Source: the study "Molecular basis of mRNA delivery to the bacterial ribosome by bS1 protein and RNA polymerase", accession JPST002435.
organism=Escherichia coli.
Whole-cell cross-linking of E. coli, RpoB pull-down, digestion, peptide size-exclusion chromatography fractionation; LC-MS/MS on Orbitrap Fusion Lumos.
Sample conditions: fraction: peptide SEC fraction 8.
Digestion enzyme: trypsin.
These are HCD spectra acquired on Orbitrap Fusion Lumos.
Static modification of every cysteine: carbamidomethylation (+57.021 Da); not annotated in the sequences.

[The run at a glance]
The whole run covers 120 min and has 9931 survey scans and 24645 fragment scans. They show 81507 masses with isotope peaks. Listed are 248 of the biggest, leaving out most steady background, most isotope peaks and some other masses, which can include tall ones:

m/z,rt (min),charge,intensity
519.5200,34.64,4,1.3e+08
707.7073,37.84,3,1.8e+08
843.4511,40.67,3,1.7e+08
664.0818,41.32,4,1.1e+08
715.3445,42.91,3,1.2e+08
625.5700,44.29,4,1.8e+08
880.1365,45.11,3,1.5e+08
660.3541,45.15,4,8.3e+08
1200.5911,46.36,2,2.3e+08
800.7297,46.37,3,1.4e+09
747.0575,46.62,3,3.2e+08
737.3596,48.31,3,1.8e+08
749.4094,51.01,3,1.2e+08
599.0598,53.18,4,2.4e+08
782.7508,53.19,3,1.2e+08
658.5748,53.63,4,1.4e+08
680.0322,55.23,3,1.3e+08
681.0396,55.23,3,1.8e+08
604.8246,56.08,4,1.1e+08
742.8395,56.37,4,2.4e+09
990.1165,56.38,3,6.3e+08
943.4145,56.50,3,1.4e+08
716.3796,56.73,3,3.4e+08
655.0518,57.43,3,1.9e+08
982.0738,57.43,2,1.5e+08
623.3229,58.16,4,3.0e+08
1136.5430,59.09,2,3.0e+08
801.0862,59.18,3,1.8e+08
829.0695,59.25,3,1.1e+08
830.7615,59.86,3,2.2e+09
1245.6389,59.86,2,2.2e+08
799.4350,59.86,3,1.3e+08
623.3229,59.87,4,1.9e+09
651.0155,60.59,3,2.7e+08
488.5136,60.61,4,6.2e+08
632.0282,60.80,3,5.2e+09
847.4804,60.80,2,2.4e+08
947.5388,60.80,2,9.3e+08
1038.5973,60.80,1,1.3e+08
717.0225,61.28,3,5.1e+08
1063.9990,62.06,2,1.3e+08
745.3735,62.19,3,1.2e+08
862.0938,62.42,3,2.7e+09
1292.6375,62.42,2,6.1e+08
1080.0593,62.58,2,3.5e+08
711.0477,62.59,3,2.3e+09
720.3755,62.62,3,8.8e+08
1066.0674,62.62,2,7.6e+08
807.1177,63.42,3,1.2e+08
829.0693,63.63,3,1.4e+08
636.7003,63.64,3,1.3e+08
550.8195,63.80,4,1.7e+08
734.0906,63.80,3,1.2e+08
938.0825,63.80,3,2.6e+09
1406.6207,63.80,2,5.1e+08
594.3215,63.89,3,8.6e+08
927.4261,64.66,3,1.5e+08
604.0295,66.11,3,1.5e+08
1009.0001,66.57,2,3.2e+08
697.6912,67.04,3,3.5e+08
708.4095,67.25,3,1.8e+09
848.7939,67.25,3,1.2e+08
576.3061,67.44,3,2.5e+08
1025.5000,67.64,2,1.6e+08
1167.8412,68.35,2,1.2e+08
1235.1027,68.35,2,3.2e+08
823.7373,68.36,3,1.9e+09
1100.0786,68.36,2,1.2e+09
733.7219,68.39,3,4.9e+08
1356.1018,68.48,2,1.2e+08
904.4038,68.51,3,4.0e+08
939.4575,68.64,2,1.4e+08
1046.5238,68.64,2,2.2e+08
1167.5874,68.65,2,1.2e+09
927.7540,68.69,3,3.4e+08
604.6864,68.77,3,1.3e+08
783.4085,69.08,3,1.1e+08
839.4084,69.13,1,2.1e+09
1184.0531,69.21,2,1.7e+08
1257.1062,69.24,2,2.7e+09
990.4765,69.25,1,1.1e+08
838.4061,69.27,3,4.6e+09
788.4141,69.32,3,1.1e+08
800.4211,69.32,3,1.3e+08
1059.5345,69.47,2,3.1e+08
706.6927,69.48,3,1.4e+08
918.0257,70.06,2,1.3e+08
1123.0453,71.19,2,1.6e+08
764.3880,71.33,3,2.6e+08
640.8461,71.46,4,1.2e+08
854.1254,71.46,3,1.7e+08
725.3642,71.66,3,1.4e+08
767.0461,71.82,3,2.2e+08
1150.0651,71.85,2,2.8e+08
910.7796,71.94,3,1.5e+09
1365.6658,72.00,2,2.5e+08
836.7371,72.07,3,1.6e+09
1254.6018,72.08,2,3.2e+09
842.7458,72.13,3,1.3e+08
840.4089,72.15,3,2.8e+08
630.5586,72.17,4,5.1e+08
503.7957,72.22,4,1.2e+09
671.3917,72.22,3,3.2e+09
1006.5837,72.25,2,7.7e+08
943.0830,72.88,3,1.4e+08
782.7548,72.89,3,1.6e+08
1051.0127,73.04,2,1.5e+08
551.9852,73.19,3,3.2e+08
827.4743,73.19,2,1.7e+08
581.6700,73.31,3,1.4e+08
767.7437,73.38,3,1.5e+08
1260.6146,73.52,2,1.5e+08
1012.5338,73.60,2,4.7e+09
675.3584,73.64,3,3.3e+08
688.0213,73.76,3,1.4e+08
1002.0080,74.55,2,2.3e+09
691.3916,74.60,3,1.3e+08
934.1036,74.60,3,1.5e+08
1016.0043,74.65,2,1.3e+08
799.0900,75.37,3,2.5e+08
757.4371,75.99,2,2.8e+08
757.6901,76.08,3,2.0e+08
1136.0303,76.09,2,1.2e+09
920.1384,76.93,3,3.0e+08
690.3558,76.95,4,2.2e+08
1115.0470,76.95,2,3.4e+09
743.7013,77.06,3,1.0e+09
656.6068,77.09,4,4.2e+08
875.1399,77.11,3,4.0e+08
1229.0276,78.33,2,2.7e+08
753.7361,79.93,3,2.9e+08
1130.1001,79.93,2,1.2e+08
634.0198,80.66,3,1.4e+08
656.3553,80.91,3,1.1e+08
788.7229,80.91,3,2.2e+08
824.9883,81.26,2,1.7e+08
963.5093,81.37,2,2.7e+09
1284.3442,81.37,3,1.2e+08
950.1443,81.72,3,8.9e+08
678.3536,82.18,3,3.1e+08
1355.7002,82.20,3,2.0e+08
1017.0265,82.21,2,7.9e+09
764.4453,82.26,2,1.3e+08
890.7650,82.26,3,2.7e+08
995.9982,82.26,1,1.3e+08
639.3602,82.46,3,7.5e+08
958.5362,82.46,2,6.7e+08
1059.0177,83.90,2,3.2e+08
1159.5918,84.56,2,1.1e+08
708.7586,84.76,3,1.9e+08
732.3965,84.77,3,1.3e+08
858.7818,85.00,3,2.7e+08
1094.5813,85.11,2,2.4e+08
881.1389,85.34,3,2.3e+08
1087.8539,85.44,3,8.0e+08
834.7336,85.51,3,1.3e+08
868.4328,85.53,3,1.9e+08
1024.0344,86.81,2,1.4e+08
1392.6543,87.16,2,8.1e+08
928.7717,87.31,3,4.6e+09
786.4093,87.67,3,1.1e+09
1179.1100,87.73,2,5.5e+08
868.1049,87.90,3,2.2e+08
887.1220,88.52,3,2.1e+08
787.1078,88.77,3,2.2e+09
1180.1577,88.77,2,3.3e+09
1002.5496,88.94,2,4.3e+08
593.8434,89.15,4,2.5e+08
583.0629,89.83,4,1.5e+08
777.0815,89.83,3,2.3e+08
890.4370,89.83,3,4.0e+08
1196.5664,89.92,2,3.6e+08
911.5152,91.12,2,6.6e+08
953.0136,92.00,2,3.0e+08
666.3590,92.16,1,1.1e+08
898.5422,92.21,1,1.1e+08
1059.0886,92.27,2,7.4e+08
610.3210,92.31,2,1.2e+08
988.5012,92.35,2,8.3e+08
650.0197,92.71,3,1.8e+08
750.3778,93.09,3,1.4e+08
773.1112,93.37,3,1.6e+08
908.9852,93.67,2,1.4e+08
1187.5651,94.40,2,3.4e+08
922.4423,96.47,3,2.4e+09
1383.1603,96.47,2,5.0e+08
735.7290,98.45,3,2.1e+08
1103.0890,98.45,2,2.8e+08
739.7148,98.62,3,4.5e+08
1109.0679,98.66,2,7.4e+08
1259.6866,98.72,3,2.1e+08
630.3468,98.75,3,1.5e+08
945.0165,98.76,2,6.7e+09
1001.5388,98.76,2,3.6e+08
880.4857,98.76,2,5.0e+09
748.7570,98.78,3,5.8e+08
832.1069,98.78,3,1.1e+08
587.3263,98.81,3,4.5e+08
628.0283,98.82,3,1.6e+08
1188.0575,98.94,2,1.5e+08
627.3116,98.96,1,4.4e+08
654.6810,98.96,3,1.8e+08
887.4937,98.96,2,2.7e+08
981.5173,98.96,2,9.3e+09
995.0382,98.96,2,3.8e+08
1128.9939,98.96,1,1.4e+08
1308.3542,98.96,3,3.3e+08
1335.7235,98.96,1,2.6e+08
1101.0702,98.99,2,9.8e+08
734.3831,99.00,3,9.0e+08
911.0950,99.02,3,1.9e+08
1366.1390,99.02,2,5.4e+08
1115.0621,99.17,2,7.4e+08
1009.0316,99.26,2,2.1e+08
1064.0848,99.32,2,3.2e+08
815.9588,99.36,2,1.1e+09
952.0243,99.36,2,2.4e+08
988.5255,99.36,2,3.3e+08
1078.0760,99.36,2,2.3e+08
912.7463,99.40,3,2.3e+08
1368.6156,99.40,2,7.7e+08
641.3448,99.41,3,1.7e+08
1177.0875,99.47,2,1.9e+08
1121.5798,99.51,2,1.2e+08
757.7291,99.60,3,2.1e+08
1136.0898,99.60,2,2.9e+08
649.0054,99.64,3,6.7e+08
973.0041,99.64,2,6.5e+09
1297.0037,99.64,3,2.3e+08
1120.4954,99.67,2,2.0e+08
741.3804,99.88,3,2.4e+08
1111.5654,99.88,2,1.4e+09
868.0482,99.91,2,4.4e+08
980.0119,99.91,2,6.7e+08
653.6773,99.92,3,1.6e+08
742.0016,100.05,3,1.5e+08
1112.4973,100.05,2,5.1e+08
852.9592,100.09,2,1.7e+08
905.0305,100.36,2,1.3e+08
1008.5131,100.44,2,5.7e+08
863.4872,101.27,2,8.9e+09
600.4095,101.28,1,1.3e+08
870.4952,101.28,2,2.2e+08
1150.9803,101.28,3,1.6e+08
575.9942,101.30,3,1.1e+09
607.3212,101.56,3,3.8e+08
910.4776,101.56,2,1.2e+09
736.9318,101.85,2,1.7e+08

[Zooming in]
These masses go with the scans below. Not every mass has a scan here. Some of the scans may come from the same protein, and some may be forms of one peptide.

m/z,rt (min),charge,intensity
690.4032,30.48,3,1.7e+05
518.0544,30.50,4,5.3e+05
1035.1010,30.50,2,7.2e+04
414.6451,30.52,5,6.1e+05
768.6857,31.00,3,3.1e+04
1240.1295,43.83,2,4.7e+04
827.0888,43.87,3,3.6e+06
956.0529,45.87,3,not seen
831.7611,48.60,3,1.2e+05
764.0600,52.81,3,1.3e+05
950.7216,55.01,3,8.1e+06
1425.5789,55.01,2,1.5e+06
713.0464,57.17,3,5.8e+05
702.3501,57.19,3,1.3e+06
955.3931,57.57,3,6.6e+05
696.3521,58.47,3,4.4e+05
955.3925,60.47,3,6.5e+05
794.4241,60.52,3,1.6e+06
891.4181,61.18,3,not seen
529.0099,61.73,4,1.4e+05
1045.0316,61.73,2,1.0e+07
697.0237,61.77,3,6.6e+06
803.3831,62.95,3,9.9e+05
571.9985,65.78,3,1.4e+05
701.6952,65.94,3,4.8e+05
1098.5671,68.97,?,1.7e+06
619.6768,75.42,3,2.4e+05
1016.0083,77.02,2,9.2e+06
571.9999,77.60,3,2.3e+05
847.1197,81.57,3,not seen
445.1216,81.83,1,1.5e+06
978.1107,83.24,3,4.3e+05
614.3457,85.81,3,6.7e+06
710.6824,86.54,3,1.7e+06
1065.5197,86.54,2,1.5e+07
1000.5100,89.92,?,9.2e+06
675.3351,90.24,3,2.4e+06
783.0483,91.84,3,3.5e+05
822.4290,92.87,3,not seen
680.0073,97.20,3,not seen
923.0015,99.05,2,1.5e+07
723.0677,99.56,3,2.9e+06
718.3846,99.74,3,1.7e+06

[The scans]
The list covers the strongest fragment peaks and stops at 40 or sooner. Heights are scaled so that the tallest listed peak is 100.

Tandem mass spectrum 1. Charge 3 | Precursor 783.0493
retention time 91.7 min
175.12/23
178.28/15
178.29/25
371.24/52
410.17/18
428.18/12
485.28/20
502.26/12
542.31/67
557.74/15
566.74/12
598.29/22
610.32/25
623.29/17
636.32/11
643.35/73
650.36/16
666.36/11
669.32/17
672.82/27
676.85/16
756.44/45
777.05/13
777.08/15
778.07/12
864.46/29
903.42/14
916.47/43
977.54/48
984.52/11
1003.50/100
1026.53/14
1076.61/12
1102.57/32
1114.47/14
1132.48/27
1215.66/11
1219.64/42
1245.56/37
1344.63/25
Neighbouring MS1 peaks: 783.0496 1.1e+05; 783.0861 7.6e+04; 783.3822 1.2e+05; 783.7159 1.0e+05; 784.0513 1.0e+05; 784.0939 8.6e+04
Sequence: DGPSAGIAMCTALVSCLTGNPVR
ID confidence: 0.99
Source protein: Lon protease (lon, P0A9M0)
Matched peaks: 175.12 [y1], 371.24 [y3], 410.17 [b5-H2O], 428.18 [b5], 485.28 [y4], 502.26 [y9++], 542.31 [y5], 598.29 [b7], 643.35 [y6], 669.32 [b8], 756.44 [y7], 777.05 [precursor-H2O+++], 916.47 [y8], 1003.50 [y9], 1102.57 [y10], 1114.47 [b12-H2O], 1132.48 [b12], 1215.66 [y11], 1245.56 [b13], 1344.63 [b14]

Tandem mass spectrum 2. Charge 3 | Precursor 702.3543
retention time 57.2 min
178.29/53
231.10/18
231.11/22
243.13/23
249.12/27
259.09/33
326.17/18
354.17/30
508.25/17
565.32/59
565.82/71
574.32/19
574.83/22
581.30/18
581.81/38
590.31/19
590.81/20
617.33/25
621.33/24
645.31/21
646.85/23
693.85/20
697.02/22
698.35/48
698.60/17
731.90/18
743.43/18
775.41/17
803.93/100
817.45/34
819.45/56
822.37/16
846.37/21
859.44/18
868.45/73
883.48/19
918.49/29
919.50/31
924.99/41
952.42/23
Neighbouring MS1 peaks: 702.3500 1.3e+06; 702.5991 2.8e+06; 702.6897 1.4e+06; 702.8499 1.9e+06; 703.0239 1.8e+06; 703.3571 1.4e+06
Sequence: M(ox)QEEIAQLEVTGESGAGLVK
ID confidence: 0.60
Source protein: Nucleoid-associated protein YbaB (ybaB, P0A8B7), if the peptide is right
Matched peaks: 621.33 [y13-H2O++], 817.45 [y9], 846.37 [b7], 918.49 [y10], 919.50 [y10 M+1]

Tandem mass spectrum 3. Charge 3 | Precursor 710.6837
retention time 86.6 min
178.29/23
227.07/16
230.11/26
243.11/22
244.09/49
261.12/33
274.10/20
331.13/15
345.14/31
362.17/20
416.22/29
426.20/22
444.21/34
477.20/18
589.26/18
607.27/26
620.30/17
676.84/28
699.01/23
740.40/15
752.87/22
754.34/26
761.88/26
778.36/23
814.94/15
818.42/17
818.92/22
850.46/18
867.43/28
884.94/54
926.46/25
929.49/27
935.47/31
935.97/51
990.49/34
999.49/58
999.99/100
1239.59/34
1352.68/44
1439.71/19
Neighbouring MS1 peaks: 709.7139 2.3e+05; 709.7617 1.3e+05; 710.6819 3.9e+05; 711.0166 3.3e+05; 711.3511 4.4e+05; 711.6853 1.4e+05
Sequence: SGEGLYFIDKELSTLDTQN
ID confidence: 0.99
Source protein: Bacterial non-heme ferritin (ftnA, P0A9A0)
Matched peaks: 230.11 [int. TQ], 243.11 [y2-H2O], 244.09 [y2-NH3], 261.12 [y2], 274.10 [b3], 331.13 [b4], 345.14 [y3-NH3], 362.17 [y3], 416.22 [a5], 426.20 [b5-H2O], 444.21 [b5], 477.20 [y4], 589.26 [b6-H2O], 607.27 [b6], 620.30 [b11++], 676.84 [b12++], 754.34 [b7], 761.88 [b14-H2O++], 778.36 [y7], 818.42 [b15-H2O++], 818.92 [b15-H2O++ M+1], 867.43 [b8], 884.94 [b16++], 926.46 [b17-H2O++], 935.47 [b17++], 935.97 [b17++ M+1], 990.49 [b18-H2O++], 999.49 [b18++], 999.99 [b18++ M+1], 1239.59 [b11], 1352.68 [b12], 1439.71 [b13]

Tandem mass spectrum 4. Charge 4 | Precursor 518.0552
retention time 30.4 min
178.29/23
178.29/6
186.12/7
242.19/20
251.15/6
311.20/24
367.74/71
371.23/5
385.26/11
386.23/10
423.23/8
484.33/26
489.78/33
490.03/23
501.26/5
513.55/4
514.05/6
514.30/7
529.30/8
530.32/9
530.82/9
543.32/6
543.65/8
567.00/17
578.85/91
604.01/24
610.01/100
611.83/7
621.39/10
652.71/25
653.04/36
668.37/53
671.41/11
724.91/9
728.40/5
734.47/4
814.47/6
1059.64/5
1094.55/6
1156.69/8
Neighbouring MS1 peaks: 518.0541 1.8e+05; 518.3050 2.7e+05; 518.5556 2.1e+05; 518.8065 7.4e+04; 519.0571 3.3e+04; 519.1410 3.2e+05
Sequence: IKEASAQGKPPLDIHVLPR
ID confidence: 0.99
Source protein: Protein FdhE (fdhE, P13024)
Matched peaks: 186.12 [int. GK], 242.19 [b2], 251.15 [int. IH], 311.20 [y5++], 367.74 [y6++], 371.23 [b3], 385.26 [y3], 386.23 [y10+++], 423.23 [int. PPLD], 484.33 [y4], 489.78 [y18++++], 490.03 [y18++++ M+1], 513.55 [precursor-H2O++++], 514.30 [y14+++], 529.30 [b5], 530.32 [y9++], 530.82 [y9++ M+1], 543.32 [y15+++], 543.65 [y15+++ M+1], 567.00 [y16+++], 578.85 [y10++], 610.01 [y17+++], 621.39 [y5], 652.71 [y18+++], 653.04 [y18+++ M+1], 668.37 [b13++], 671.41 [y12++], 724.91 [b14++], 728.40 [b7], 734.47 [y6], 814.47 [y15++], 1059.64 [y9], 1156.69 [y10]

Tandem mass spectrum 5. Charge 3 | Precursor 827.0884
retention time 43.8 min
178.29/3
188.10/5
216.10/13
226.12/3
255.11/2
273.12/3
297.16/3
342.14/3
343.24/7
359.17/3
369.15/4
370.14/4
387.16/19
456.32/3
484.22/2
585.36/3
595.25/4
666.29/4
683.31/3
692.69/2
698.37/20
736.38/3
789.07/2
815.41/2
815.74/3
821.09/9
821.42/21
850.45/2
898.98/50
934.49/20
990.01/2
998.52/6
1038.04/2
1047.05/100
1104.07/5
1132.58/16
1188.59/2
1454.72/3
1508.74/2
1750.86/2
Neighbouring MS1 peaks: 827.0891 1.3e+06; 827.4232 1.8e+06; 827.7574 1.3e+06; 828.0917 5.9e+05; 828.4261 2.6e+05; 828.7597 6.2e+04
Sequence: NTGNPQAPGTLIGASRDEDELPVK
ID confidence: 0.90
Source protein: Bifunctional aspartokinase/homoserine dehydrogenase 1 (thrA, P00561)
Matched peaks: 188.10 [a2], 216.10 [b2], 226.12 [int. PQ], 255.11 [b3-H2O], 273.12 [b3], 297.16 [int. PQA], 343.24 [y3], 359.17 [a4], 369.15 [b4-H2O], 370.14 [b4-NH3], 387.16 [b4], 456.32 [y4], 484.22 [b5], 585.36 [y5], 595.25 [b6-NH3], 666.29 [b7-NH3], 683.31 [b7], 736.38 [y21+++], 789.07 [y23+++], 821.09 [precursor-H2O+++], 821.42 [precursor-NH3+++], 850.45 [y16++], 898.98 [y17++], 934.49 [y18++], 990.01 [y19-NH3++], 998.52 [y19++], 1038.04 [y20-H2O++], 1047.05 [y20++], 1104.07 [y21++], 1132.58 [y22++]

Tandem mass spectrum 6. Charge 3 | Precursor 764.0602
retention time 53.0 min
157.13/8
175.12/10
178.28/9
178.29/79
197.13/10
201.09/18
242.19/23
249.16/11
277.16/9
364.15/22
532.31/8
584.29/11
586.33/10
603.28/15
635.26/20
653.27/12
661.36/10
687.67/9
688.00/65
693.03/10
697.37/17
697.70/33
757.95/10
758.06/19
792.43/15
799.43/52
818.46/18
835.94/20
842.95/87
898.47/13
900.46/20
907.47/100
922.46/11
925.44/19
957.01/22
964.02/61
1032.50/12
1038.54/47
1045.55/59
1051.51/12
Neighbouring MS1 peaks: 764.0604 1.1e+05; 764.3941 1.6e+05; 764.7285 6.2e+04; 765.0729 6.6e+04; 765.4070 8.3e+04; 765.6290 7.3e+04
Sequence: AEYLESPTIDE(me)REQEVLVR
ID confidence: 0.10
Other possibilities: AEYLESPTIDERE(me)QEVLVR - 0.10; AEYLESPTIDEREQE(me)VLVR - 0.10; AEYLESPTIDER(me)EQEVLVR - 0.05
These differ only in where the modification sits.
Source protein: Lon protease (lon, P0A9M0), if the peptide is right
Matched peaks under the best match: 175.12 [y1], 201.09 [b2], 249.16 [int. YL-CO], 277.16 [int. YL], 364.15 [b3], 586.33 [y9++], 697.37 [y17+++], 697.70 [y17+++ M+1], 758.06 [precursor-H2O+++], 799.43 [y13++], 842.95 [y14++], 898.47 [y15-H2O++], 907.47 [y15++], 964.02 [y16++], 1045.55 [y17++]

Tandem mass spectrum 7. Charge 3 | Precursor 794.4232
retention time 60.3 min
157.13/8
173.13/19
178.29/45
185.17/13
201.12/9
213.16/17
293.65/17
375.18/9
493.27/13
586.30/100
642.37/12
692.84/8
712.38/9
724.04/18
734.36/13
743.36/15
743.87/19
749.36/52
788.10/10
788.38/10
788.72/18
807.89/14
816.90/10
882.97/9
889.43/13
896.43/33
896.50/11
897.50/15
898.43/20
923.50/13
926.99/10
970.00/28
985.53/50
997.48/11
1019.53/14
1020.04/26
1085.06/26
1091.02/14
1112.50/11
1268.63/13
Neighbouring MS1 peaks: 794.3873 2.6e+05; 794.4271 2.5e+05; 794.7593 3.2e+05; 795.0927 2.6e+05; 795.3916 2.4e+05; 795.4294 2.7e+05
Sequence: VLMVSSHTQDGLKPLEEALTGR
ID confidence: 0.90
Source protein: Small ribosomal subunit biogenesis GTPase RsgA (rsgA, P39286)
Matched peaks: 185.17 [a2], 213.16 [b2], 493.27 [y9++], 642.37 [y12++], 882.97 [y16++], 970.00 [y18++], 985.53 [y9], 1019.53 [y19++], 1020.04 [y19++ M+1], 1085.06 [y20++], 1268.63 [b12]
Probably co-isolated: SIGATTHVGVTASSDTFYPGQER (3+), giving 201.12 [b2], 586.30 [y5], 749.36 [y6], 896.43 [y7], 923.50 [b10], 997.48 [y8], 1112.50 [y9]

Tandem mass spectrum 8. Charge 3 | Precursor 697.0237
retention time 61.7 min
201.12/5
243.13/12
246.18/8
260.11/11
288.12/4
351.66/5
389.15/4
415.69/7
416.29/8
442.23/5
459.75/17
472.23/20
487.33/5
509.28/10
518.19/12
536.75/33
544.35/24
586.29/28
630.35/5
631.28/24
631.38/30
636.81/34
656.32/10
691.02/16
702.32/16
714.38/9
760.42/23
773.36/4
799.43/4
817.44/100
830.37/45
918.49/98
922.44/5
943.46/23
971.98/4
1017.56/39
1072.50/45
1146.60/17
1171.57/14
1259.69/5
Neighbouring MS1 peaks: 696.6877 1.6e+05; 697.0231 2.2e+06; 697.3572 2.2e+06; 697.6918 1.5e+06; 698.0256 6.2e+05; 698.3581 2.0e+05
Sequence: MQEEIAQLEVTGESGAGLVK
ID confidence: 0.99
Source protein: Nucleoid-associated protein YbaB (ybaB, P0A8B7)
Matched peaks: 201.12 [int. VT], 243.13 [int. EI], 246.18 [y2], 260.11 [b2], 288.12 [int. TGE], 389.15 [b3], 416.29 [y4], 442.23 [int. EIAQ], 459.75 [y10++], 487.33 [y5], 509.28 [y11++], 518.19 [b4], 544.35 [y6], 630.35 [y13++], 631.28 [b5], 631.38 [y7], 691.02 [precursor-H2O+++], 702.32 [b6], 760.42 [y8], 799.43 [y9-H2O], 817.44 [y9], 830.37 [b7], 918.49 [y10], 943.46 [b8], 1017.56 [y11], 1072.50 [b9], 1146.60 [y12], 1171.57 [b10], 1259.69 [y13]

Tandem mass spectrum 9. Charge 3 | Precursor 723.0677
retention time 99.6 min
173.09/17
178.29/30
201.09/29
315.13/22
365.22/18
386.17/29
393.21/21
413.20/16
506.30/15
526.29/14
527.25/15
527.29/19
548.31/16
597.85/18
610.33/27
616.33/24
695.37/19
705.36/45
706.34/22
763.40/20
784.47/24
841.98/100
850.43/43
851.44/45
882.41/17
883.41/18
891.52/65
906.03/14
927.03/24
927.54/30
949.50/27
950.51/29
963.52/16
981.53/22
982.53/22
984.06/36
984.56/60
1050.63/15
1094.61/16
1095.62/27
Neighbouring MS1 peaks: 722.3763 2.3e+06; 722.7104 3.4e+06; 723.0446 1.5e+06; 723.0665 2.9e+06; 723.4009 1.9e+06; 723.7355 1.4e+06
Sequence: AENAVDFSGLIHQAIVILEK
ID confidence: 0.90
Source protein: DNA helicase IV (helD, P15038)
Matched peaks: 173.09 [a2], 201.09 [b2], 315.13 [b3], 386.17 [b4], 784.47 [y14++], 841.98 [y15++], 891.52 [y16++], 927.03 [y17++], 927.54 [y17++ M+1], 984.06 [y18++], 984.56 [y18++ M+1], 1050.63 [y9]

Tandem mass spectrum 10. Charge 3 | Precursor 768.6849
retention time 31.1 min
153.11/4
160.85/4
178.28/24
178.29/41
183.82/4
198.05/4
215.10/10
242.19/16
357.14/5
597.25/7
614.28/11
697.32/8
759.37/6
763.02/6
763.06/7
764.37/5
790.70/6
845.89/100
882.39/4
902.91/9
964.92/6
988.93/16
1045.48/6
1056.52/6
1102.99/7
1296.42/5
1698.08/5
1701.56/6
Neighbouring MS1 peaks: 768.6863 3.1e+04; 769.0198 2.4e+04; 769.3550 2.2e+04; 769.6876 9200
Sequence: VDLDGNPCGE(me)LDEQHVEHAR
ID confidence: 0.10
Other possibilities: VDLDGNPCGELDE(me)QHVEHAR - 0.10; VDLDGNPCGELDEQHVE(me)HAR - 0.10
These differ only in where the modification sits.
Source protein: RNA chaperone ProQ (proQ, Q8XCM4), if the peptide is right
Matched peaks under the best match: 215.10 [b2], 597.25 [b6-NH3], 614.28 [b6], 697.32 [y18+++], 763.02 [precursor-NH3+++], 845.89 [y14++], 902.91 [y15++], 988.93 [y17++], 1045.48 [y18++], 1102.99 [y19++]

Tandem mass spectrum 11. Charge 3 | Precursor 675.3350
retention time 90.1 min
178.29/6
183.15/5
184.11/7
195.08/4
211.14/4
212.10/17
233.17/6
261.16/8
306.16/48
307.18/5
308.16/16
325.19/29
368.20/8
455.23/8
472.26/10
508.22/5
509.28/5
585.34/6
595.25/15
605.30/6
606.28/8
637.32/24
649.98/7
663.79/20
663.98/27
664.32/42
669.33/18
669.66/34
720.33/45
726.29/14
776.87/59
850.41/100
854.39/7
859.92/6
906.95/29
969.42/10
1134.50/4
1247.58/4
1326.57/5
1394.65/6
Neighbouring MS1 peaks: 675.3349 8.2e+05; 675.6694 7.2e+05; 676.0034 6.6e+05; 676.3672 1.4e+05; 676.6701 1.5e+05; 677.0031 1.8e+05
Sequence: NPLFLLDEIDKMSSDMR
ID confidence: 0.99
Source protein: Lon protease (lon, P0A9M0)
Matched peaks: 183.15 [int. PL-CO], 184.11 [a2], 195.08 [b2-NH3], 211.14 [int. PL], 212.10 [b2], 233.17 [int. LF-CO], 261.16 [int. LF], 306.16 [y2], 307.18 [b3-H2O], 308.16 [b3-NH3], 325.19 [b3], 455.23 [b4-NH3], 472.26 [b4], 508.22 [y4], 585.34 [b5], 595.25 [y5], 606.28 [y10++], 637.32 [y16+++], 663.79 [y11++], 669.33 [precursor-H2O+++], 669.66 [precursor-NH3+++], 720.33 [y12++], 726.29 [y6], 776.87 [y13++], 850.41 [y14++], 854.39 [y7], 859.92 [b15++], 906.95 [y15++], 969.42 [y8], 1326.57 [y11]

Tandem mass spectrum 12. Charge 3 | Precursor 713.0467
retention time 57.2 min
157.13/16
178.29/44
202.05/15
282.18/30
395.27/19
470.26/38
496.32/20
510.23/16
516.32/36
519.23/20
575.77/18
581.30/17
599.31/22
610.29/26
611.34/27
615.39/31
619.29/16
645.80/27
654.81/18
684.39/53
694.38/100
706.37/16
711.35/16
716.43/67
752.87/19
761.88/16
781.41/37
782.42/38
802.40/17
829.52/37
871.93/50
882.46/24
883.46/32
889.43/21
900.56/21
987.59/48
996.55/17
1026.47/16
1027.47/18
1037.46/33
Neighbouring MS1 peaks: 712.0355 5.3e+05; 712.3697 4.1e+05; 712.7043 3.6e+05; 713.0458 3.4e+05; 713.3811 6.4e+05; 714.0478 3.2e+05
Sequence: E(me)EQHTPVSDISALTVGQALK
ID confidence: 0.15
Other possibilities: EE(me)QHTPVSDISALTVGQALK - 0.15; EEQHTPVSD(me)ISALTVGQALK - 0.05
These differ only in where the modification sits.
Source protein: RNA chaperone ProQ (proQ, Q8XCM4), if the peptide is right
Matched peaks under the best match: 510.23 [b9-H2O++], 516.32 [y5], 519.23 [b9++], 575.77 [b10++], 599.31 [int. PVSDIS], 610.29 [b11-H2O++], 615.39 [y6], 619.29 [b11++], 645.80 [b12-H2O++], 654.81 [b12++], 711.35 [b13++], 716.43 [y7], 752.87 [b14-H2O++], 761.88 [b14++], 802.40 [b15-H2O++], 829.52 [y8], 900.56 [y9], 987.59 [y10], 1037.46 [b9]

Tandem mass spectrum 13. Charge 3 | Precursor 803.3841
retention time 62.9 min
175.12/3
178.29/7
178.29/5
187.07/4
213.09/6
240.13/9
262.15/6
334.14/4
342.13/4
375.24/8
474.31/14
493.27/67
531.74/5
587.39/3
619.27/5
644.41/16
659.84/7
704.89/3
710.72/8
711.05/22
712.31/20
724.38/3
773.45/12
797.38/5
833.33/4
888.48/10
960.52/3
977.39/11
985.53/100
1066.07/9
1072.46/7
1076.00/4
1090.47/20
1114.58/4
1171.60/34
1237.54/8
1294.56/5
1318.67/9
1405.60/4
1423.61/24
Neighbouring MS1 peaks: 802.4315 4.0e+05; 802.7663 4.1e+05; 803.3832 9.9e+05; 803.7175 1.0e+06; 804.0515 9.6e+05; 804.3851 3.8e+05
Sequence: EKPDYDDNLFGEPDEGIVISR
ID confidence: 0.99
Source protein: Small ribosomal subunit biogenesis GTPase RsgA (rsgA, P39286)
Matched peaks: 175.12 [y1], 187.07 [int. GE], 213.09 [int. PD], 240.13 [b2-H2O], 262.15 [y2], 334.14 [int. FGE], 342.13 [int. EPD], 375.24 [y3], 474.31 [y4], 493.27 [y9++], 587.39 [y5], 619.27 [b10++], 644.41 [y6], 659.84 [y12++], 712.31 [b12++], 773.45 [y7], 797.38 [precursor-H2O+++], 888.48 [y8], 977.39 [b8], 985.53 [y9], 1072.46 [b9-H2O], 1076.00 [y19++], 1090.47 [b9], 1114.58 [y10], 1171.60 [y11], 1237.54 [b10], 1294.56 [b11], 1318.67 [y12], 1405.60 [b12-H2O], 1423.61 [b12]

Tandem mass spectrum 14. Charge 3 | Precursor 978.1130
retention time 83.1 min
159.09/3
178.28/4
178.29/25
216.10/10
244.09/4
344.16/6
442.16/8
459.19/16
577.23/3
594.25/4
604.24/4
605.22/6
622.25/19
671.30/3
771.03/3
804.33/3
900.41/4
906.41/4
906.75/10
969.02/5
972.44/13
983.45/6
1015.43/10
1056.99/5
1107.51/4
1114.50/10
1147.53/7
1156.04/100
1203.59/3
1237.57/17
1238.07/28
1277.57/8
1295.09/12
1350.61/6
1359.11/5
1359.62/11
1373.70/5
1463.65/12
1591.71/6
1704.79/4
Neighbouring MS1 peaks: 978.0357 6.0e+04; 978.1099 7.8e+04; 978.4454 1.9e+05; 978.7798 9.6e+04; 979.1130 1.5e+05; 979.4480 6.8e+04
Sequence: TNQDYPTFNFLQWYVSEQHEEEK
ID confidence: 0.99
Source protein: Bacterial non-heme ferritin (ftnA, P0A9A0)
Matched peaks: 159.09 [imm(W)], 216.10 [b2], 244.09 [int. QD], 344.16 [b3], 442.16 [b4-NH3], 459.19 [b4], 594.25 [a5], 604.24 [b5-H2O], 605.22 [b5-NH3], 622.25 [b5], 671.30 [y5], 906.41 [y21+++], 906.75 [y21+++ M+1], 972.44 [precursor-NH3+++], 983.45 [y15++], 1015.43 [y8], 1056.99 [y16++], 1107.51 [y17++], 1114.50 [y9], 1147.53 [y18-NH3++], 1156.04 [y18++], 1237.57 [y19++], 1238.07 [y19++ M+1], 1277.57 [y10], 1295.09 [y20++], 1350.61 [y21-NH3++], 1359.11 [y21++], 1359.62 [y21++ M+1], 1463.65 [y11], 1591.71 [y12], 1704.79 [y13]

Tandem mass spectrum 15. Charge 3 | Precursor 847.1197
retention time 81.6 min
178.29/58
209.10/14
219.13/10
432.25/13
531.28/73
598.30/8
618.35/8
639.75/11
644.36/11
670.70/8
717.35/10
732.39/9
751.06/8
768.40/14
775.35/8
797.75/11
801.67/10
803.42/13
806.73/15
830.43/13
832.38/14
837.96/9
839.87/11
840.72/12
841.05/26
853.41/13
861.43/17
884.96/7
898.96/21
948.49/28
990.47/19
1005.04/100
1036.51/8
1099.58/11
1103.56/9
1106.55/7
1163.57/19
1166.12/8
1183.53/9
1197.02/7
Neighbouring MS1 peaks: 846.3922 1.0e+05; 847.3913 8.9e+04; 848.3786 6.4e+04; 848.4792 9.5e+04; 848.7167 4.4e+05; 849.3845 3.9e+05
Sequence: HAEFLAQDDGVIHLLHVLPGSASL
ID confidence: 0.90
Source protein: Universal stress protein G (uspG, Q8XBT3)
Matched peaks: 209.10 [b2], 219.13 [y2], 531.28 [y6], 598.30 [b5], 644.36 [y7], 717.35 [b13++], 830.43 [b15++], 898.96 [b16++], 948.49 [b17++], 1005.04 [b18++], 1166.12 [y22++], 1183.53 [b11]

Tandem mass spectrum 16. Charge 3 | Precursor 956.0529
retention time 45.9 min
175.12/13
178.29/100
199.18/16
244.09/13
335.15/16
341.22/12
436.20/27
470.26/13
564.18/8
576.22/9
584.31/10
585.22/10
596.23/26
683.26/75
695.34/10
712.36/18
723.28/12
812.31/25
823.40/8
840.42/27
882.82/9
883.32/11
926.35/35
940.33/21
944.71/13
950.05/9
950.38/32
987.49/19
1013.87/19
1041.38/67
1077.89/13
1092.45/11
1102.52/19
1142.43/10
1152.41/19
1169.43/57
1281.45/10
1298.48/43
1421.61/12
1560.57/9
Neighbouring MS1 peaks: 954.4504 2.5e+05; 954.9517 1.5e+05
Sequence: IINENQQFDGM(ox)DFEQDNESCTCR
ID confidence: 0.99
Source protein: Phage recombination protein Bet (ECs_1175, A0A0H3JHA6)
Matched peaks: 175.12 [y1], 199.18 [a2], 244.09 [int. NE], 335.15 [y2], 341.22 [b3], 436.20 [y3], 470.26 [b4], 576.22 [y9-H2O++], 584.31 [b5], 585.22 [y9++], 596.23 [y4], 683.26 [y5], 695.34 [b6-NH3], 712.36 [b6], 723.28 [y11++], 812.31 [y6], 823.40 [b7-NH3], 840.42 [b7], 882.82 [y14++], 883.32 [y14++ M+1], 926.35 [y7], 940.33 [y15++], 950.05 [precursor-H2O+++], 950.38 [precursor-NH3+++], 987.49 [b8], 1013.87 [y16++], 1041.38 [y8], 1077.89 [y17++], 1102.52 [b9], 1152.41 [y9-NH3], 1169.43 [y9], 1281.45 [y10-NH3], 1298.48 [y10], 1421.61 [b12], 1560.57 [y12]

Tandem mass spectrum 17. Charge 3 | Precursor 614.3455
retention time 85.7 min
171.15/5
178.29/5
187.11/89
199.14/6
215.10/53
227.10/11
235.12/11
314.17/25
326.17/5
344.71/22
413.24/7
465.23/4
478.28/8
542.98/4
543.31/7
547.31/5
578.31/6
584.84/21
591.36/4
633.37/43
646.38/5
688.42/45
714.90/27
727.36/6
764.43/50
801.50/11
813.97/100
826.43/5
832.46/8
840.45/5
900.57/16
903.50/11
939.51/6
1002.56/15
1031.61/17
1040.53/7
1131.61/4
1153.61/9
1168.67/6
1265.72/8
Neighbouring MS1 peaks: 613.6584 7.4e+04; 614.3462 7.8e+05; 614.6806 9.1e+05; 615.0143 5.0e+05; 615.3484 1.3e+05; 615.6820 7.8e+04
Sequence: DVVVYPHMVIPLFVGR
ID confidence: 0.99
Source protein: Lon protease (lon, P0A9M0)
Matched peaks: 171.15 [int. VV-CO], 187.11 [a2], 199.14 [int. VV], 215.10 [b2], 235.12 [int. PH], 314.17 [b3], 344.71 [y6++], 413.24 [b4], 465.23 [int. PHMV], 478.28 [y4], 542.98 [y14+++], 543.31 [y14+++ M+1], 578.31 [int. PHMVI], 584.84 [y10++], 591.36 [y5], 633.37 [y11++], 688.42 [y6], 714.90 [y12++], 764.43 [y13++], 801.50 [y7], 813.97 [y14++], 900.57 [y8], 1031.61 [y9], 1040.53 [b9], 1153.61 [b10], 1168.67 [y10], 1265.72 [y11]

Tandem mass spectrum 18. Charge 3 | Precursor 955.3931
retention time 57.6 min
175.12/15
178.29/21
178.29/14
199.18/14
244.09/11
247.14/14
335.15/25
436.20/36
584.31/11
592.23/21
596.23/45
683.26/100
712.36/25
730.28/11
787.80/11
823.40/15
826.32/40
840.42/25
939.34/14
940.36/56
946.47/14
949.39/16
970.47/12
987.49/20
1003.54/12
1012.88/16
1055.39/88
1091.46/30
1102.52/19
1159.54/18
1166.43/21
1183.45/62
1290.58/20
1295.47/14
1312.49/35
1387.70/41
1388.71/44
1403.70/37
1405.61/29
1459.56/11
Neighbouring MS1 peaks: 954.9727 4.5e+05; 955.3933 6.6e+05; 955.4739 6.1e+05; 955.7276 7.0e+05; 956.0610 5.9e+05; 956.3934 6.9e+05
Compared with scan 16, this peptide measures about 1.98 Da lighter. The peaks in common include scan 16's b7, b8, b9, y1, y2, y3, y4 and y5. Moved by the same mass, divided by the ion's charge: that scan's y15++ to 939.34, y16++ to 1012.88.
Sequence: IINENQQFDGMDFEQDNE(me)SCTCR
ID confidence: 0.90
Source protein: Phage recombination protein Bet (ECs_1175, A0A0H3JHA6)
Matched peaks: 175.12 [y1], 199.18 [a2], 244.09 [int. NE], 335.15 [y2], 436.20 [y3], 584.31 [b5], 592.23 [y9++], 596.23 [y4], 683.26 [y5], 712.36 [b6], 730.28 [y11++], 787.80 [y12++], 823.40 [b7-NH3], 826.32 [y6], 840.42 [b7], 939.34 [y15++], 940.36 [y7], 949.39 [precursor-H2O+++], 970.47 [b8-NH3], 987.49 [b8], 1012.88 [y16++], 1055.39 [y8], 1102.52 [b9], 1159.54 [b10], 1166.43 [y9-NH3], 1183.45 [y9], 1290.58 [b11], 1295.47 [y10-NH3], 1312.49 [y10], 1405.61 [b12], 1459.56 [y11]

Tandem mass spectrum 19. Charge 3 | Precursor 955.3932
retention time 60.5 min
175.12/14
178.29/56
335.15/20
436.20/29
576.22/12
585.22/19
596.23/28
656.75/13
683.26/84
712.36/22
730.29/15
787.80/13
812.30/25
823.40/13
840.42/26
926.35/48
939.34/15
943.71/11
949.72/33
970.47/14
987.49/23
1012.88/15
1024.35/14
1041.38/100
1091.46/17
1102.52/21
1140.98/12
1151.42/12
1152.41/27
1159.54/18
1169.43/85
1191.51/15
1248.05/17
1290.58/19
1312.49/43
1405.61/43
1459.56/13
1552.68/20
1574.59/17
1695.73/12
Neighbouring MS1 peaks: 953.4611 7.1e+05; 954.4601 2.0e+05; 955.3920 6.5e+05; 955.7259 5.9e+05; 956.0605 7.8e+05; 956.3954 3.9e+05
The same precursor as scan 18, but 3 min later. A modification may sit on another residue here, which would move the fragments between the two sites. The peaks in common include scan 18's y4, y5, y10, y11, y11++, y12++, y15++ and y16++.
Sequence: IINENQQFDGMDFE(me)QDNESCTCR
ID confidence: 0.90
Source protein: Phage recombination protein Bet (ECs_1175, A0A0H3JHA6)
Matched peaks: 175.12 [y1], 335.15 [y2], 436.20 [y3], 576.22 [y9-H2O++], 585.22 [y9++], 596.23 [y4], 656.75 [y10++], 683.26 [y5], 712.36 [b6], 730.29 [y11++], 787.80 [y12++], 812.30 [y6], 823.40 [b7-NH3], 840.42 [b7], 926.35 [y7], 939.34 [y15++], 949.72 [precursor-NH3+++], 970.47 [b8-NH3], 987.49 [b8], 1012.88 [y16++], 1024.35 [y8-NH3], 1041.38 [y8], 1102.52 [b9], 1151.42 [y9-H2O], 1152.41 [y9-NH3], 1159.54 [b10], 1169.43 [y9], 1290.58 [b11], 1312.49 [y10], 1405.61 [b12], 1459.56 [y11], 1552.68 [b13], 1574.59 [y12], 1695.73 [b14]

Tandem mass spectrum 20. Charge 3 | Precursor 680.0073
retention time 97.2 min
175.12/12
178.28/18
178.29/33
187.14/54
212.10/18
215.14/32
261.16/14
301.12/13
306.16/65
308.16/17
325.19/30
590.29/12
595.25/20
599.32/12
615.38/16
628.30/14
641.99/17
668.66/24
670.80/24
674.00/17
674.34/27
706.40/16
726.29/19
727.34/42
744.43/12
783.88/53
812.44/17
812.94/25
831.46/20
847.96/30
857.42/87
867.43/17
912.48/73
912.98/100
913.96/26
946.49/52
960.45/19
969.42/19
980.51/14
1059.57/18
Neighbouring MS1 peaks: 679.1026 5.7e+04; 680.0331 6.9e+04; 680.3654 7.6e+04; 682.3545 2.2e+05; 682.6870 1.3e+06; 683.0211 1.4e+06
Against scan 11, this peptide measures about 14.02 Da heavier. Shared peaks include that scan's b2, b3, y2, y5, y6 and y8. Shifted by that mass, divided by the ion's charge: that scan's y11++ to 670.80, y12++ to 727.34, y13++ to 783.88, y14++ to 857.42, y15++ to 913.96.
Sequence: NPLFLLDE(me)IDKMSSDMR
ID confidence: 0.60
Other possibilities: NPLFLLD(me)EIDKMSSDMR - 0.25
These differ only in where the modification sits.
Source protein: Lon protease (lon, P0A9M0)
Matched peaks under the best match: 175.12 [y1], 212.10 [b2], 261.16 [int. LF], 306.16 [y2], 308.16 [b3-NH3], 325.19 [b3], 595.25 [y5], 641.99 [y16+++], 670.80 [y11++], 674.00 [precursor-H2O+++], 674.34 [precursor-NH3+++], 726.29 [y6], 727.34 [y12++], 783.88 [y13++], 857.42 [y14++], 913.96 [y15++], 969.42 [y8]

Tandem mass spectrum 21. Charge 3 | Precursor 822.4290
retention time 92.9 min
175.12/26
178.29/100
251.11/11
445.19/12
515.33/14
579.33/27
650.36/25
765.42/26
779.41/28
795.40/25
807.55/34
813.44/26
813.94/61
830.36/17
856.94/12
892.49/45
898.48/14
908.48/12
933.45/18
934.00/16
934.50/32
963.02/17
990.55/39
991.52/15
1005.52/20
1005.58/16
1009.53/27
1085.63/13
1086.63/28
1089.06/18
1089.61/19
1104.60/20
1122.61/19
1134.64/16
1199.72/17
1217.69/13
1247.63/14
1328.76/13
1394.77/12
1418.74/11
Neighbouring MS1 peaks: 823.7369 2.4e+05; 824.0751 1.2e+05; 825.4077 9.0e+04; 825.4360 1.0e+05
Sequence: NGENALAFYSHYYQPLPLVLR
ID confidence: 0.90
Source protein: Bifunctional aspartokinase/homoserine dehydrogenase 1 (thrA, P00561)
Matched peaks: 175.12 [y1], 807.55 [y7], 898.48 [y14++], 934.00 [y15++], 934.50 [y15++ M+1], 990.55 [y16++]

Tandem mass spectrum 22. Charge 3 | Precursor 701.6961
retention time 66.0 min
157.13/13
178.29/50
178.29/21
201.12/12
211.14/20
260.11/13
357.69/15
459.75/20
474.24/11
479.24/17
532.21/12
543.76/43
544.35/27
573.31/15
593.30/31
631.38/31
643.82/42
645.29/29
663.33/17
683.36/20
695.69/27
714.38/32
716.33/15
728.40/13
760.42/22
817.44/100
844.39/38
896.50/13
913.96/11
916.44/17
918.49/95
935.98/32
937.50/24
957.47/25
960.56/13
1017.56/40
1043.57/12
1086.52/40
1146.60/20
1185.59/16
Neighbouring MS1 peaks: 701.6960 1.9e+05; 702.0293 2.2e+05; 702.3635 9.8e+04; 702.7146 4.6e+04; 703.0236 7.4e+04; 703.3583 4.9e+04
Sequence: MQEE(me)IAQLEVTGESGAGLVK
ID confidence: 0.45
Other possibilities: MQE(me)EIAQLEVTGESGAGLVK - 0.45
These differ only in where the modification sits.
Source protein: Nucleoid-associated protein YbaB (ybaB, P0A8B7)
Matched peaks under the best match: 201.12 [int. VT], 260.11 [b2], 459.75 [y10++], 532.21 [b4], 544.35 [y6], 631.38 [y7], 645.29 [b5], 695.69 [precursor-H2O+++], 716.33 [b6], 760.42 [y8], 817.44 [y9], 844.39 [b7], 918.49 [y10], 957.47 [b8], 1017.56 [y11], 1086.52 [b9], 1146.60 [y12], 1185.59 [b10]

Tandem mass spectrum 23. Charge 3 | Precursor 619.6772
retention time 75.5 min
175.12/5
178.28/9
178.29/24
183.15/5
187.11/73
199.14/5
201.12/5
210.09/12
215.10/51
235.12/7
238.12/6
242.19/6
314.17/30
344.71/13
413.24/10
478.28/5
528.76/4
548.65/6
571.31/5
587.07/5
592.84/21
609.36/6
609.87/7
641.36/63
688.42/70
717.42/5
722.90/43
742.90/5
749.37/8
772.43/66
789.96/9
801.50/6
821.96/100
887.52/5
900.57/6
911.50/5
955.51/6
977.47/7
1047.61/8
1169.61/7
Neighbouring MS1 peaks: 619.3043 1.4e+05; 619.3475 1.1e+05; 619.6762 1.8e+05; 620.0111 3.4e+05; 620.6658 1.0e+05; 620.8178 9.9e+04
Against scan 17, the neutral mass is about 16.00 Da heavier. The peaks in common include that scan's b2, b3, b4, y4, y6, y6++, y7 and y8. Shifted by that mass, divided by the ion's charge: that scan's b10 to 1169.61, y9 to 1047.61, y10++ to 592.84, y11++ to 641.36, y12++ to 722.90.
Sequence: DVVVYPHM(ox)VIPLFVGR
ID confidence: 0.99
Source protein: Lon protease (lon, P0A9M0)
Matched peaks: 175.12 [y1], 187.11 [a2], 199.14 [int. VV], 215.10 [b2], 235.12 [int. PH], 314.17 [b3], 344.71 [y6++], 413.24 [b4], 478.28 [y4], 528.76 [b9++], 592.84 [y10++], 609.36 [y11-CH4SO++], 609.87 [y11-CH4SO++ M+1], 641.36 [y11++], 688.42 [y6], 722.90 [y12++], 772.43 [y13++], 789.96 [y14-CH4SO++], 801.50 [y7], 821.96 [y14++], 900.57 [y8], 1047.61 [y9], 1169.61 [b10]

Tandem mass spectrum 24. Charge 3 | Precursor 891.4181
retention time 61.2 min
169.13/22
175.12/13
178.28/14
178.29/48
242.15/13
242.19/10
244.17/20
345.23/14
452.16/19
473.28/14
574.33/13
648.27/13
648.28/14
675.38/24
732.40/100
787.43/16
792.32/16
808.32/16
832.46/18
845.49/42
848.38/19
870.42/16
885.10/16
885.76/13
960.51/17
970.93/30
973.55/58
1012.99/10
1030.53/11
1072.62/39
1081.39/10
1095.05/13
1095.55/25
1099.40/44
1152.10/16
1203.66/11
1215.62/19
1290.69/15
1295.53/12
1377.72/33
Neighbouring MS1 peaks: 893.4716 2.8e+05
Sequence: QYCPVCGSM(ox)PVSSMVQIGTTQGLR
ID confidence: 0.99
Source protein: Protein FdhE (fdhE, P13024)
Matched peaks: 175.12 [y1], 242.15 [int. QI], 345.23 [y3], 452.16 [b3], 473.28 [y4], 574.33 [y5], 648.28 [b5], 675.38 [y6], 732.40 [y7], 787.43 [y15++], 808.32 [b6], 845.49 [y8], 973.55 [y9], 1012.99 [y19++], 1072.62 [y10], 1081.39 [b9-H2O], 1099.40 [b9], 1203.66 [y11], 1290.69 [y12], 1295.53 [b11], 1377.72 [y13]

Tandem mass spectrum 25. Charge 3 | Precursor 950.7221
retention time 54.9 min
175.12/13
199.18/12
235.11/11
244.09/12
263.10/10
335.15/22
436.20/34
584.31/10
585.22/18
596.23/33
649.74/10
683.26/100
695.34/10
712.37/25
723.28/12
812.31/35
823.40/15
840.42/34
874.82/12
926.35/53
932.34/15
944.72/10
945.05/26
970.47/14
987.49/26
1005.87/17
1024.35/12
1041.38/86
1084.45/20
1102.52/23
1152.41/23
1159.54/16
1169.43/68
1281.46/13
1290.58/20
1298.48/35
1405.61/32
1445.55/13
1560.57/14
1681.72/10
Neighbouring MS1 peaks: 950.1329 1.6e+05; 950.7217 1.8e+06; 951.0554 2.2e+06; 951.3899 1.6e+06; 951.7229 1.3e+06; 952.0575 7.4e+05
Against scan 18, this peptide measures about 14.01 Da lighter. Recurring here: scan 18's b10, b11, b12, y1, y2, y3, y4 and y5. Moved by the same mass, divided by the ion's charge: that scan's y6 to 812.31, y7 to 926.35, y8 to 1041.38, y9 to 1169.43, y9++ to 585.22.
Sequence: IINENQQFDGMDFEQDNESCTCR
ID confidence: 0.99
Source protein: Phage recombination protein Bet (ECs_1175, A0A0H3JHA6)
Matched peaks: 175.12 [y1], 199.18 [a2], 235.11 [int. FD-CO], 244.09 [int. NE], 263.10 [int. FD], 335.15 [y2], 436.20 [y3], 584.31 [b5], 585.22 [y9++], 596.23 [y4], 649.74 [y10++], 683.26 [y5], 695.34 [b6-NH3], 712.37 [b6], 723.28 [y11++], 812.31 [y6], 823.40 [b7-NH3], 840.42 [b7], 874.82 [y14++], 926.35 [y7], 932.34 [y15++], 944.72 [precursor-H2O+++], 945.05 [precursor-NH3+++], 970.47 [b8-NH3], 987.49 [b8], 1005.87 [y16++], 1024.35 [y8-NH3], 1041.38 [y8], 1102.52 [b9], 1152.41 [y9-NH3], 1159.54 [b10], 1169.43 [y9], 1281.46 [y10-NH3], 1290.58 [b11], 1298.48 [y10], 1405.61 [b12], 1445.55 [y11], 1560.57 [y12], 1681.72 [b14]

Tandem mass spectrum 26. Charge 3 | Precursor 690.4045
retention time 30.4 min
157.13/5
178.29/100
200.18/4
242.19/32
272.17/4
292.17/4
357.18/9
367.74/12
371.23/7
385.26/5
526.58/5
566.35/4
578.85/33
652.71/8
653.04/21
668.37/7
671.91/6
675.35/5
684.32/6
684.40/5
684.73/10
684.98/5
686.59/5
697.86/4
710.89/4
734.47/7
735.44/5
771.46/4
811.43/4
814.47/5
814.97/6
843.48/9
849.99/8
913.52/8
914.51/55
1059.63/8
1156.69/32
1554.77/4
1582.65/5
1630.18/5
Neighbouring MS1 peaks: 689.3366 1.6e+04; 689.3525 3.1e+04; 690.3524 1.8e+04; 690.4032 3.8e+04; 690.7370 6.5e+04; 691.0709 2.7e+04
Same neutral mass as scan 4, at another charge and at about the same time. Recurring here: that scan's y3, y6, y6++, y9, y10, y10++, y15++ and y18+++.
Sequence: IKEASAQGKPPLDIHVLPR
ID confidence: 0.99
Source protein: Protein FdhE (fdhE, P13024)
Matched peaks: 242.19 [b2], 272.17 [y2], 367.74 [y6++], 371.23 [b3], 385.26 [y3], 578.85 [y10++], 652.71 [y18+++], 668.37 [b13++], 684.40 [precursor-H2O+++], 684.73 [precursor-H2O+++ M+1], 734.47 [y6], 735.44 [y13++], 814.47 [y15++], 814.97 [y15++ M+1], 849.99 [y16++], 913.52 [b9], 914.51 [y17++], 1059.63 [y9], 1156.69 [y10]

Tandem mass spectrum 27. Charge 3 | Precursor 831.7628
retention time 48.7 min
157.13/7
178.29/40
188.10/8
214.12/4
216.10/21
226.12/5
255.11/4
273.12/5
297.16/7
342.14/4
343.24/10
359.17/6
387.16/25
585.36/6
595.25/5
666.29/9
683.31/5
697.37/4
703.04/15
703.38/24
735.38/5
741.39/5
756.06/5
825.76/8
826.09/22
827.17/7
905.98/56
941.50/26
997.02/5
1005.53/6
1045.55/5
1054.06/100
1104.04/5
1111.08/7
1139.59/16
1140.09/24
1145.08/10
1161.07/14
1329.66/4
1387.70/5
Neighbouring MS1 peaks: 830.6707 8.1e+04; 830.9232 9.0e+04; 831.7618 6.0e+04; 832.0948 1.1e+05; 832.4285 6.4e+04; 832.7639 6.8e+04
Sequence: NTGNPQAPGTLIGASRDE(me)DELPVK
ID confidence: 0.15
Other possibilities: NTGNPQAPGTLIGASR(me)DEDELPVK - 0.10; NTGNPQAPGTLIGASRDED(me)ELPVK - 0.05; NTGNPQAPGTLIGASRD(me)EDELPVK - 0.05
These differ only in where the modification sits.
Source protein: Bifunctional aspartokinase/homoserine dehydrogenase 1 (thrA, P00561), if the peptide is right
Matched peaks under the best match: 188.10 [a2], 216.10 [b2], 226.12 [int. PQ], 255.11 [b3-H2O], 273.12 [b3], 297.16 [int. PQA], 343.24 [y3], 359.17 [a4], 387.16 [b4], 585.36 [y5], 595.25 [b6-NH3], 666.29 [b7-NH3], 683.31 [b7], 825.76 [precursor-H2O+++], 826.09 [precursor-NH3+++], 905.98 [y17++], 941.50 [y18++], 997.02 [y19-NH3++], 1005.53 [y19++], 1045.55 [y20-NH3++], 1054.06 [y20++], 1111.08 [y21++], 1139.59 [y22++], 1140.09 [y22++ M+1], 1329.66 [y12]

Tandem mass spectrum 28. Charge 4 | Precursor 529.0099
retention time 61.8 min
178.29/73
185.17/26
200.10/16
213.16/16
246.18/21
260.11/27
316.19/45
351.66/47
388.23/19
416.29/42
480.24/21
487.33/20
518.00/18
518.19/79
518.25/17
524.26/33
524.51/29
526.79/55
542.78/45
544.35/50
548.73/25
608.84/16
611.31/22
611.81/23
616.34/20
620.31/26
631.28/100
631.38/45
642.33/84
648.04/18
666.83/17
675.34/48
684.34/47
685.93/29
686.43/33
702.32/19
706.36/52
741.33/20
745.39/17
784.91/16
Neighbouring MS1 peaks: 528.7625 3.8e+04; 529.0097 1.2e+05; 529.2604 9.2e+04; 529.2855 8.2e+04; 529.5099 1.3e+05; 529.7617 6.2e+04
Against scan 8, this peptide measures about 23.96 Da heavier. The peaks in common include scan 8's b4, b5, b6, y2, y4, y5, y6 and y7. Shifted by that mass, divided by the ion's charge: scan 8's y13++ to 642.33.
Sequence: MQEEIAQLEVTGESGAGLVK with an aluminium ion in place of three protons (+23.958 Da) (unlocalised)
ID confidence: 0.90
Source protein: Nucleoid-associated protein YbaB (ybaB, P0A8B7)
Matched peaks: 185.17 [int. LV-CO], 200.10 [int. AQ], 213.16 [int. LV], 246.18 [y2], 260.11 [b2], 316.19 [y7++], 416.29 [y4], 487.33 [y5], 518.19 [b4], 524.51 [precursor-H2O++++], 544.35 [y6], 631.28 [b5], 631.38 [y7], 642.33 [y13++], 702.32 [b6], 706.36 [y14++]

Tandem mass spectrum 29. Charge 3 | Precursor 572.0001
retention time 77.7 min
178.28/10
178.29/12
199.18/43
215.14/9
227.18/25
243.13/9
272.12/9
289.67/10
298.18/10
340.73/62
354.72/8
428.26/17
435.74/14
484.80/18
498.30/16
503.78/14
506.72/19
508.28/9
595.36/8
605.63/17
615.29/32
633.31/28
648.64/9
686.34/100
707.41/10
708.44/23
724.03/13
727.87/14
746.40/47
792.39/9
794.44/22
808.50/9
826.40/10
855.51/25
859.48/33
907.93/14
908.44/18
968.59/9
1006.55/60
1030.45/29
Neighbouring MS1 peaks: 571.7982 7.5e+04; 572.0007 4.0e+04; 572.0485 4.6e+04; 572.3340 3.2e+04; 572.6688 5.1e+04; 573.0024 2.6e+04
Sequence: VGVKNPLFLLDE(me)IDK
ID confidence: 0.20
Other possibilities: VGVKNPLFLLD(me)EIDK - 0.10; VGVKNPLFLLDEID(me)K - 0.10
These differ only in where the modification sits.
Source protein: Lon protease (lon, P0A9M0), if the peptide is right
Matched peaks under the best match: 199.18 [int. LL-CO], 227.18 [int. LL], 289.67 [b6-NH3++], 298.18 [b6++], 354.72 [b7++], 428.26 [b8++], 484.80 [b9++], 498.30 [b5], 503.78 [y8++], 595.36 [b6], 633.31 [y5], 708.44 [b7], 746.40 [y6], 855.51 [b8], 859.48 [y7], 968.59 [b9], 1006.55 [y8]

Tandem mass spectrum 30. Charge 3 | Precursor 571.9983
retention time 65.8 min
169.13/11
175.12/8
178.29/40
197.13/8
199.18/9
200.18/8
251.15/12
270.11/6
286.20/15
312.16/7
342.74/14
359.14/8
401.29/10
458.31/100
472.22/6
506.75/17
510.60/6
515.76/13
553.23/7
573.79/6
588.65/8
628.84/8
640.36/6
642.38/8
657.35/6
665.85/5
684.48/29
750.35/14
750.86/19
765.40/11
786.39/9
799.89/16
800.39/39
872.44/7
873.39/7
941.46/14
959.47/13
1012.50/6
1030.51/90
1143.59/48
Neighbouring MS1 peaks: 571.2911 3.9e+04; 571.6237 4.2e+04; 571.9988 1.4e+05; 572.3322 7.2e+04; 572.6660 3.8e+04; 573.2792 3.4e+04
Sequence: KGE(me)LTVDDSAIIGIIR
ID confidence: 0.80
Other possibilities: K(me)GELTVDDSAIIGIIR - 0.10
These differ only in where the modification sits.
Source protein: Lon protease (lon, P0A9M0)
Matched peaks under the best match: 175.12 [y1], 286.20 [y5++], 312.16 [b3-NH3], 342.74 [y6++], 401.29 [y3], 458.31 [y4], 506.75 [b10-H2O++], 515.76 [b10++], 628.84 [b12++], 642.38 [b6], 657.35 [b13++], 684.48 [y6], 872.44 [b8], 941.46 [b9-H2O], 959.47 [b9], 1012.50 [b10-H2O], 1030.51 [b10], 1143.59 [b11]

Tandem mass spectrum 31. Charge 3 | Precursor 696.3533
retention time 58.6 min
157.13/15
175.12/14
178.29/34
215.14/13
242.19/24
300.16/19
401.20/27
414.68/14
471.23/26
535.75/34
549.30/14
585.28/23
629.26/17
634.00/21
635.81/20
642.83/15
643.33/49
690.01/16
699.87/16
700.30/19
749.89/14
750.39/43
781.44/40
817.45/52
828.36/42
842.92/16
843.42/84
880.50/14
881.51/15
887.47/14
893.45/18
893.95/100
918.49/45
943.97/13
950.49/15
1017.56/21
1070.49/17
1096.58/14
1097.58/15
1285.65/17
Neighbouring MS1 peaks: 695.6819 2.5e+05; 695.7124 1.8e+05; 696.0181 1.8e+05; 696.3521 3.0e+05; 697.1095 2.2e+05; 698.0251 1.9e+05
Sequence: M(ox)QE(-h2o)EIAQLEVTGESGAGLVK
ID confidence: 0.20
Other possibilities: M(ox)QEE(-h2o)IAQLEVTGESGAGLVK - 0.20
These differ only in where the modification sits.
Source protein: Nucleoid-associated protein YbaB (ybaB, P0A8B7), if the peptide is right
Matched peaks under the best match: 629.26 [b5], 700.30 [b6], 817.45 [y9], 828.36 [b7], 918.49 [y10], 1017.56 [y11], 1070.49 [b9]

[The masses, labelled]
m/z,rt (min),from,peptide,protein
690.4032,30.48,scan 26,IKEASAQGKPPLDIHVLPR,fdhE
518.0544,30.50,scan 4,IKEASAQGKPPLDIHVLPR,fdhE
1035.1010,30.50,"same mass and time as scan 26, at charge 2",IKEASAQGKPPLDIHVLPR,fdhE
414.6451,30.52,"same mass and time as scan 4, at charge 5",IKEASAQGKPPLDIHVLPR,fdhE
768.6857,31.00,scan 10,VDLDGNPCGE(me)LDEQHVEHAR (only a guess),"proQ, if the peptide is right"
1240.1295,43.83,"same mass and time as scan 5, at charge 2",NTGNPQAPGTLIGASRDEDELPVK,thrA
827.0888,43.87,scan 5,NTGNPQAPGTLIGASRDEDELPVK,thrA
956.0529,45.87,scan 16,IINENQQFDGM(ox)DFEQDNESCTCR,Phage recombination protein Bet (A0A0H3JHA6)
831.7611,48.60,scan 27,NTGNPQAPGTLIGASRDE(me)DELPVK (only a guess),"thrA, if the peptide is right"
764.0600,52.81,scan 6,AEYLESPTIDE(me)REQEVLVR (only a guess),"lon, if the peptide is right"
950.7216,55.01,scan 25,IINENQQFDGMDFEQDNESCTCR,Phage recombination protein Bet (A0A0H3JHA6)
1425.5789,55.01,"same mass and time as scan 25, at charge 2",IINENQQFDGMDFEQDNESCTCR,Phage recombination protein Bet (A0A0H3JHA6)
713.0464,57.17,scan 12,E(me)EQHTPVSDISALTVGQALK (only a guess),"proQ, if the peptide is right"
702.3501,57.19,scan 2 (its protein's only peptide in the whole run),M(ox)QEEIAQLEVTGESGAGLVK (uncertain),"ybaB, if the peptide is right (rests on one peptide)"
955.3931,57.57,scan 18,IINENQQFDGMDFEQDNE(me)SCTCR,Phage recombination protein Bet (A0A0H3JHA6)
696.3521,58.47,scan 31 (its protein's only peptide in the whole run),M(ox)QE(-h2o)EIAQLEVTGESGAGLVK (only a guess),"ybaB, if the peptide is right (rests on one peptide)"
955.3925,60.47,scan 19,IINENQQFDGMDFE(me)QDNESCTCR,Phage recombination protein Bet (A0A0H3JHA6)
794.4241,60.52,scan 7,VLMVSSHTQDGLKPLEEALTGR,rsgA
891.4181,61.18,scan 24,QYCPVCGSM(ox)PVSSMVQIGTTQGLR,fdhE
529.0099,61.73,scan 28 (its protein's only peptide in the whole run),MQEEIAQLEVTGESGAGLVK with an aluminium ion in place of three protons (+23.958 Da); the site is not settled,ybaB (rests on one peptide)
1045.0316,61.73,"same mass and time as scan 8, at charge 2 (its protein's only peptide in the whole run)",MQEEIAQLEVTGESGAGLVK,ybaB (rests on one peptide)
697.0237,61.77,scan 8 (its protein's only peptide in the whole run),MQEEIAQLEVTGESGAGLVK,ybaB (rests on one peptide)
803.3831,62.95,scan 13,EKPDYDDNLFGEPDEGIVISR,rsgA
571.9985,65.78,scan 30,KGE(me)LTVDDSAIIGIIR (site uncertain),lon
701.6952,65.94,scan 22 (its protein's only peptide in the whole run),MQEE(me)IAQLEVTGESGAGLVK (site uncertain),ybaB (rests on one peptide)
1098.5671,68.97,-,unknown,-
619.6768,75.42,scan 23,DVVVYPHM(ox)VIPLFVGR,lon
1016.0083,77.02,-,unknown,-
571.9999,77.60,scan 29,VGVKNPLFLLDE(me)IDK (only a guess),"lon, if the peptide is right"
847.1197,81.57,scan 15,HAEFLAQDDGVIHLLHVLPGSASL,uspG
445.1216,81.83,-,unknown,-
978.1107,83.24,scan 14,TNQDYPTFNFLQWYVSEQHEEEK,ftnA
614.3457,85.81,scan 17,DVVVYPHMVIPLFVGR,lon
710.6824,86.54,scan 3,SGEGLYFIDKELSTLDTQN,ftnA
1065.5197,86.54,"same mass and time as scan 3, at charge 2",SGEGLYFIDKELSTLDTQN,ftnA
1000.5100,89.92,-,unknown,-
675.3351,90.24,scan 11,NPLFLLDEIDKMSSDMR,lon
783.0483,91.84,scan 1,DGPSAGIAMCTALVSCLTGNPVR,lon
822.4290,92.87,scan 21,NGENALAFYSHYYQPLPLVLR,thrA
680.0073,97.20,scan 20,NPLFLLDE(me)IDKMSSDMR (site uncertain),lon
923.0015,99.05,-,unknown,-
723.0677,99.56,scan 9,AENAVDFSGLIHQAIVILEK,helD
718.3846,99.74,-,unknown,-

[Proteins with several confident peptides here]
- Scans 1, 11, 17, 20, 23 and 30: 4 peptides of Lon protease (lon, P0A9M0). These scans cover residues 18-33, 417-433, 518-533 and 676-698 of its 784 residues. Scans 6 and 29 may belong here too.
- Scans 3 and 14: 2 peptides of Bacterial non-heme ferritin (ftnA, P0A9A0). These scans cover residues 110-132 and 147-165 of its 165 residues.
- Scans 4, 24 and 26: 2 peptides of Protein FdhE (fdhE, P13024). These scans cover residues 81-99 and 188-211 of its 309 residues.
- Scans 5 and 21: 2 peptides of Bifunctional aspartokinase/homoserine dehydrogenase 1 (thrA, P00561). These scans cover residues 284-307 and 773-793 of its 820 residues. Scan 27 may belong here too.
- Scans 7 and 13: 2 peptides of Small ribosomal subunit biogenesis GTPase RsgA (rsgA, P39286). These scans cover residues 27-47 and 187-208 of its 350 residues.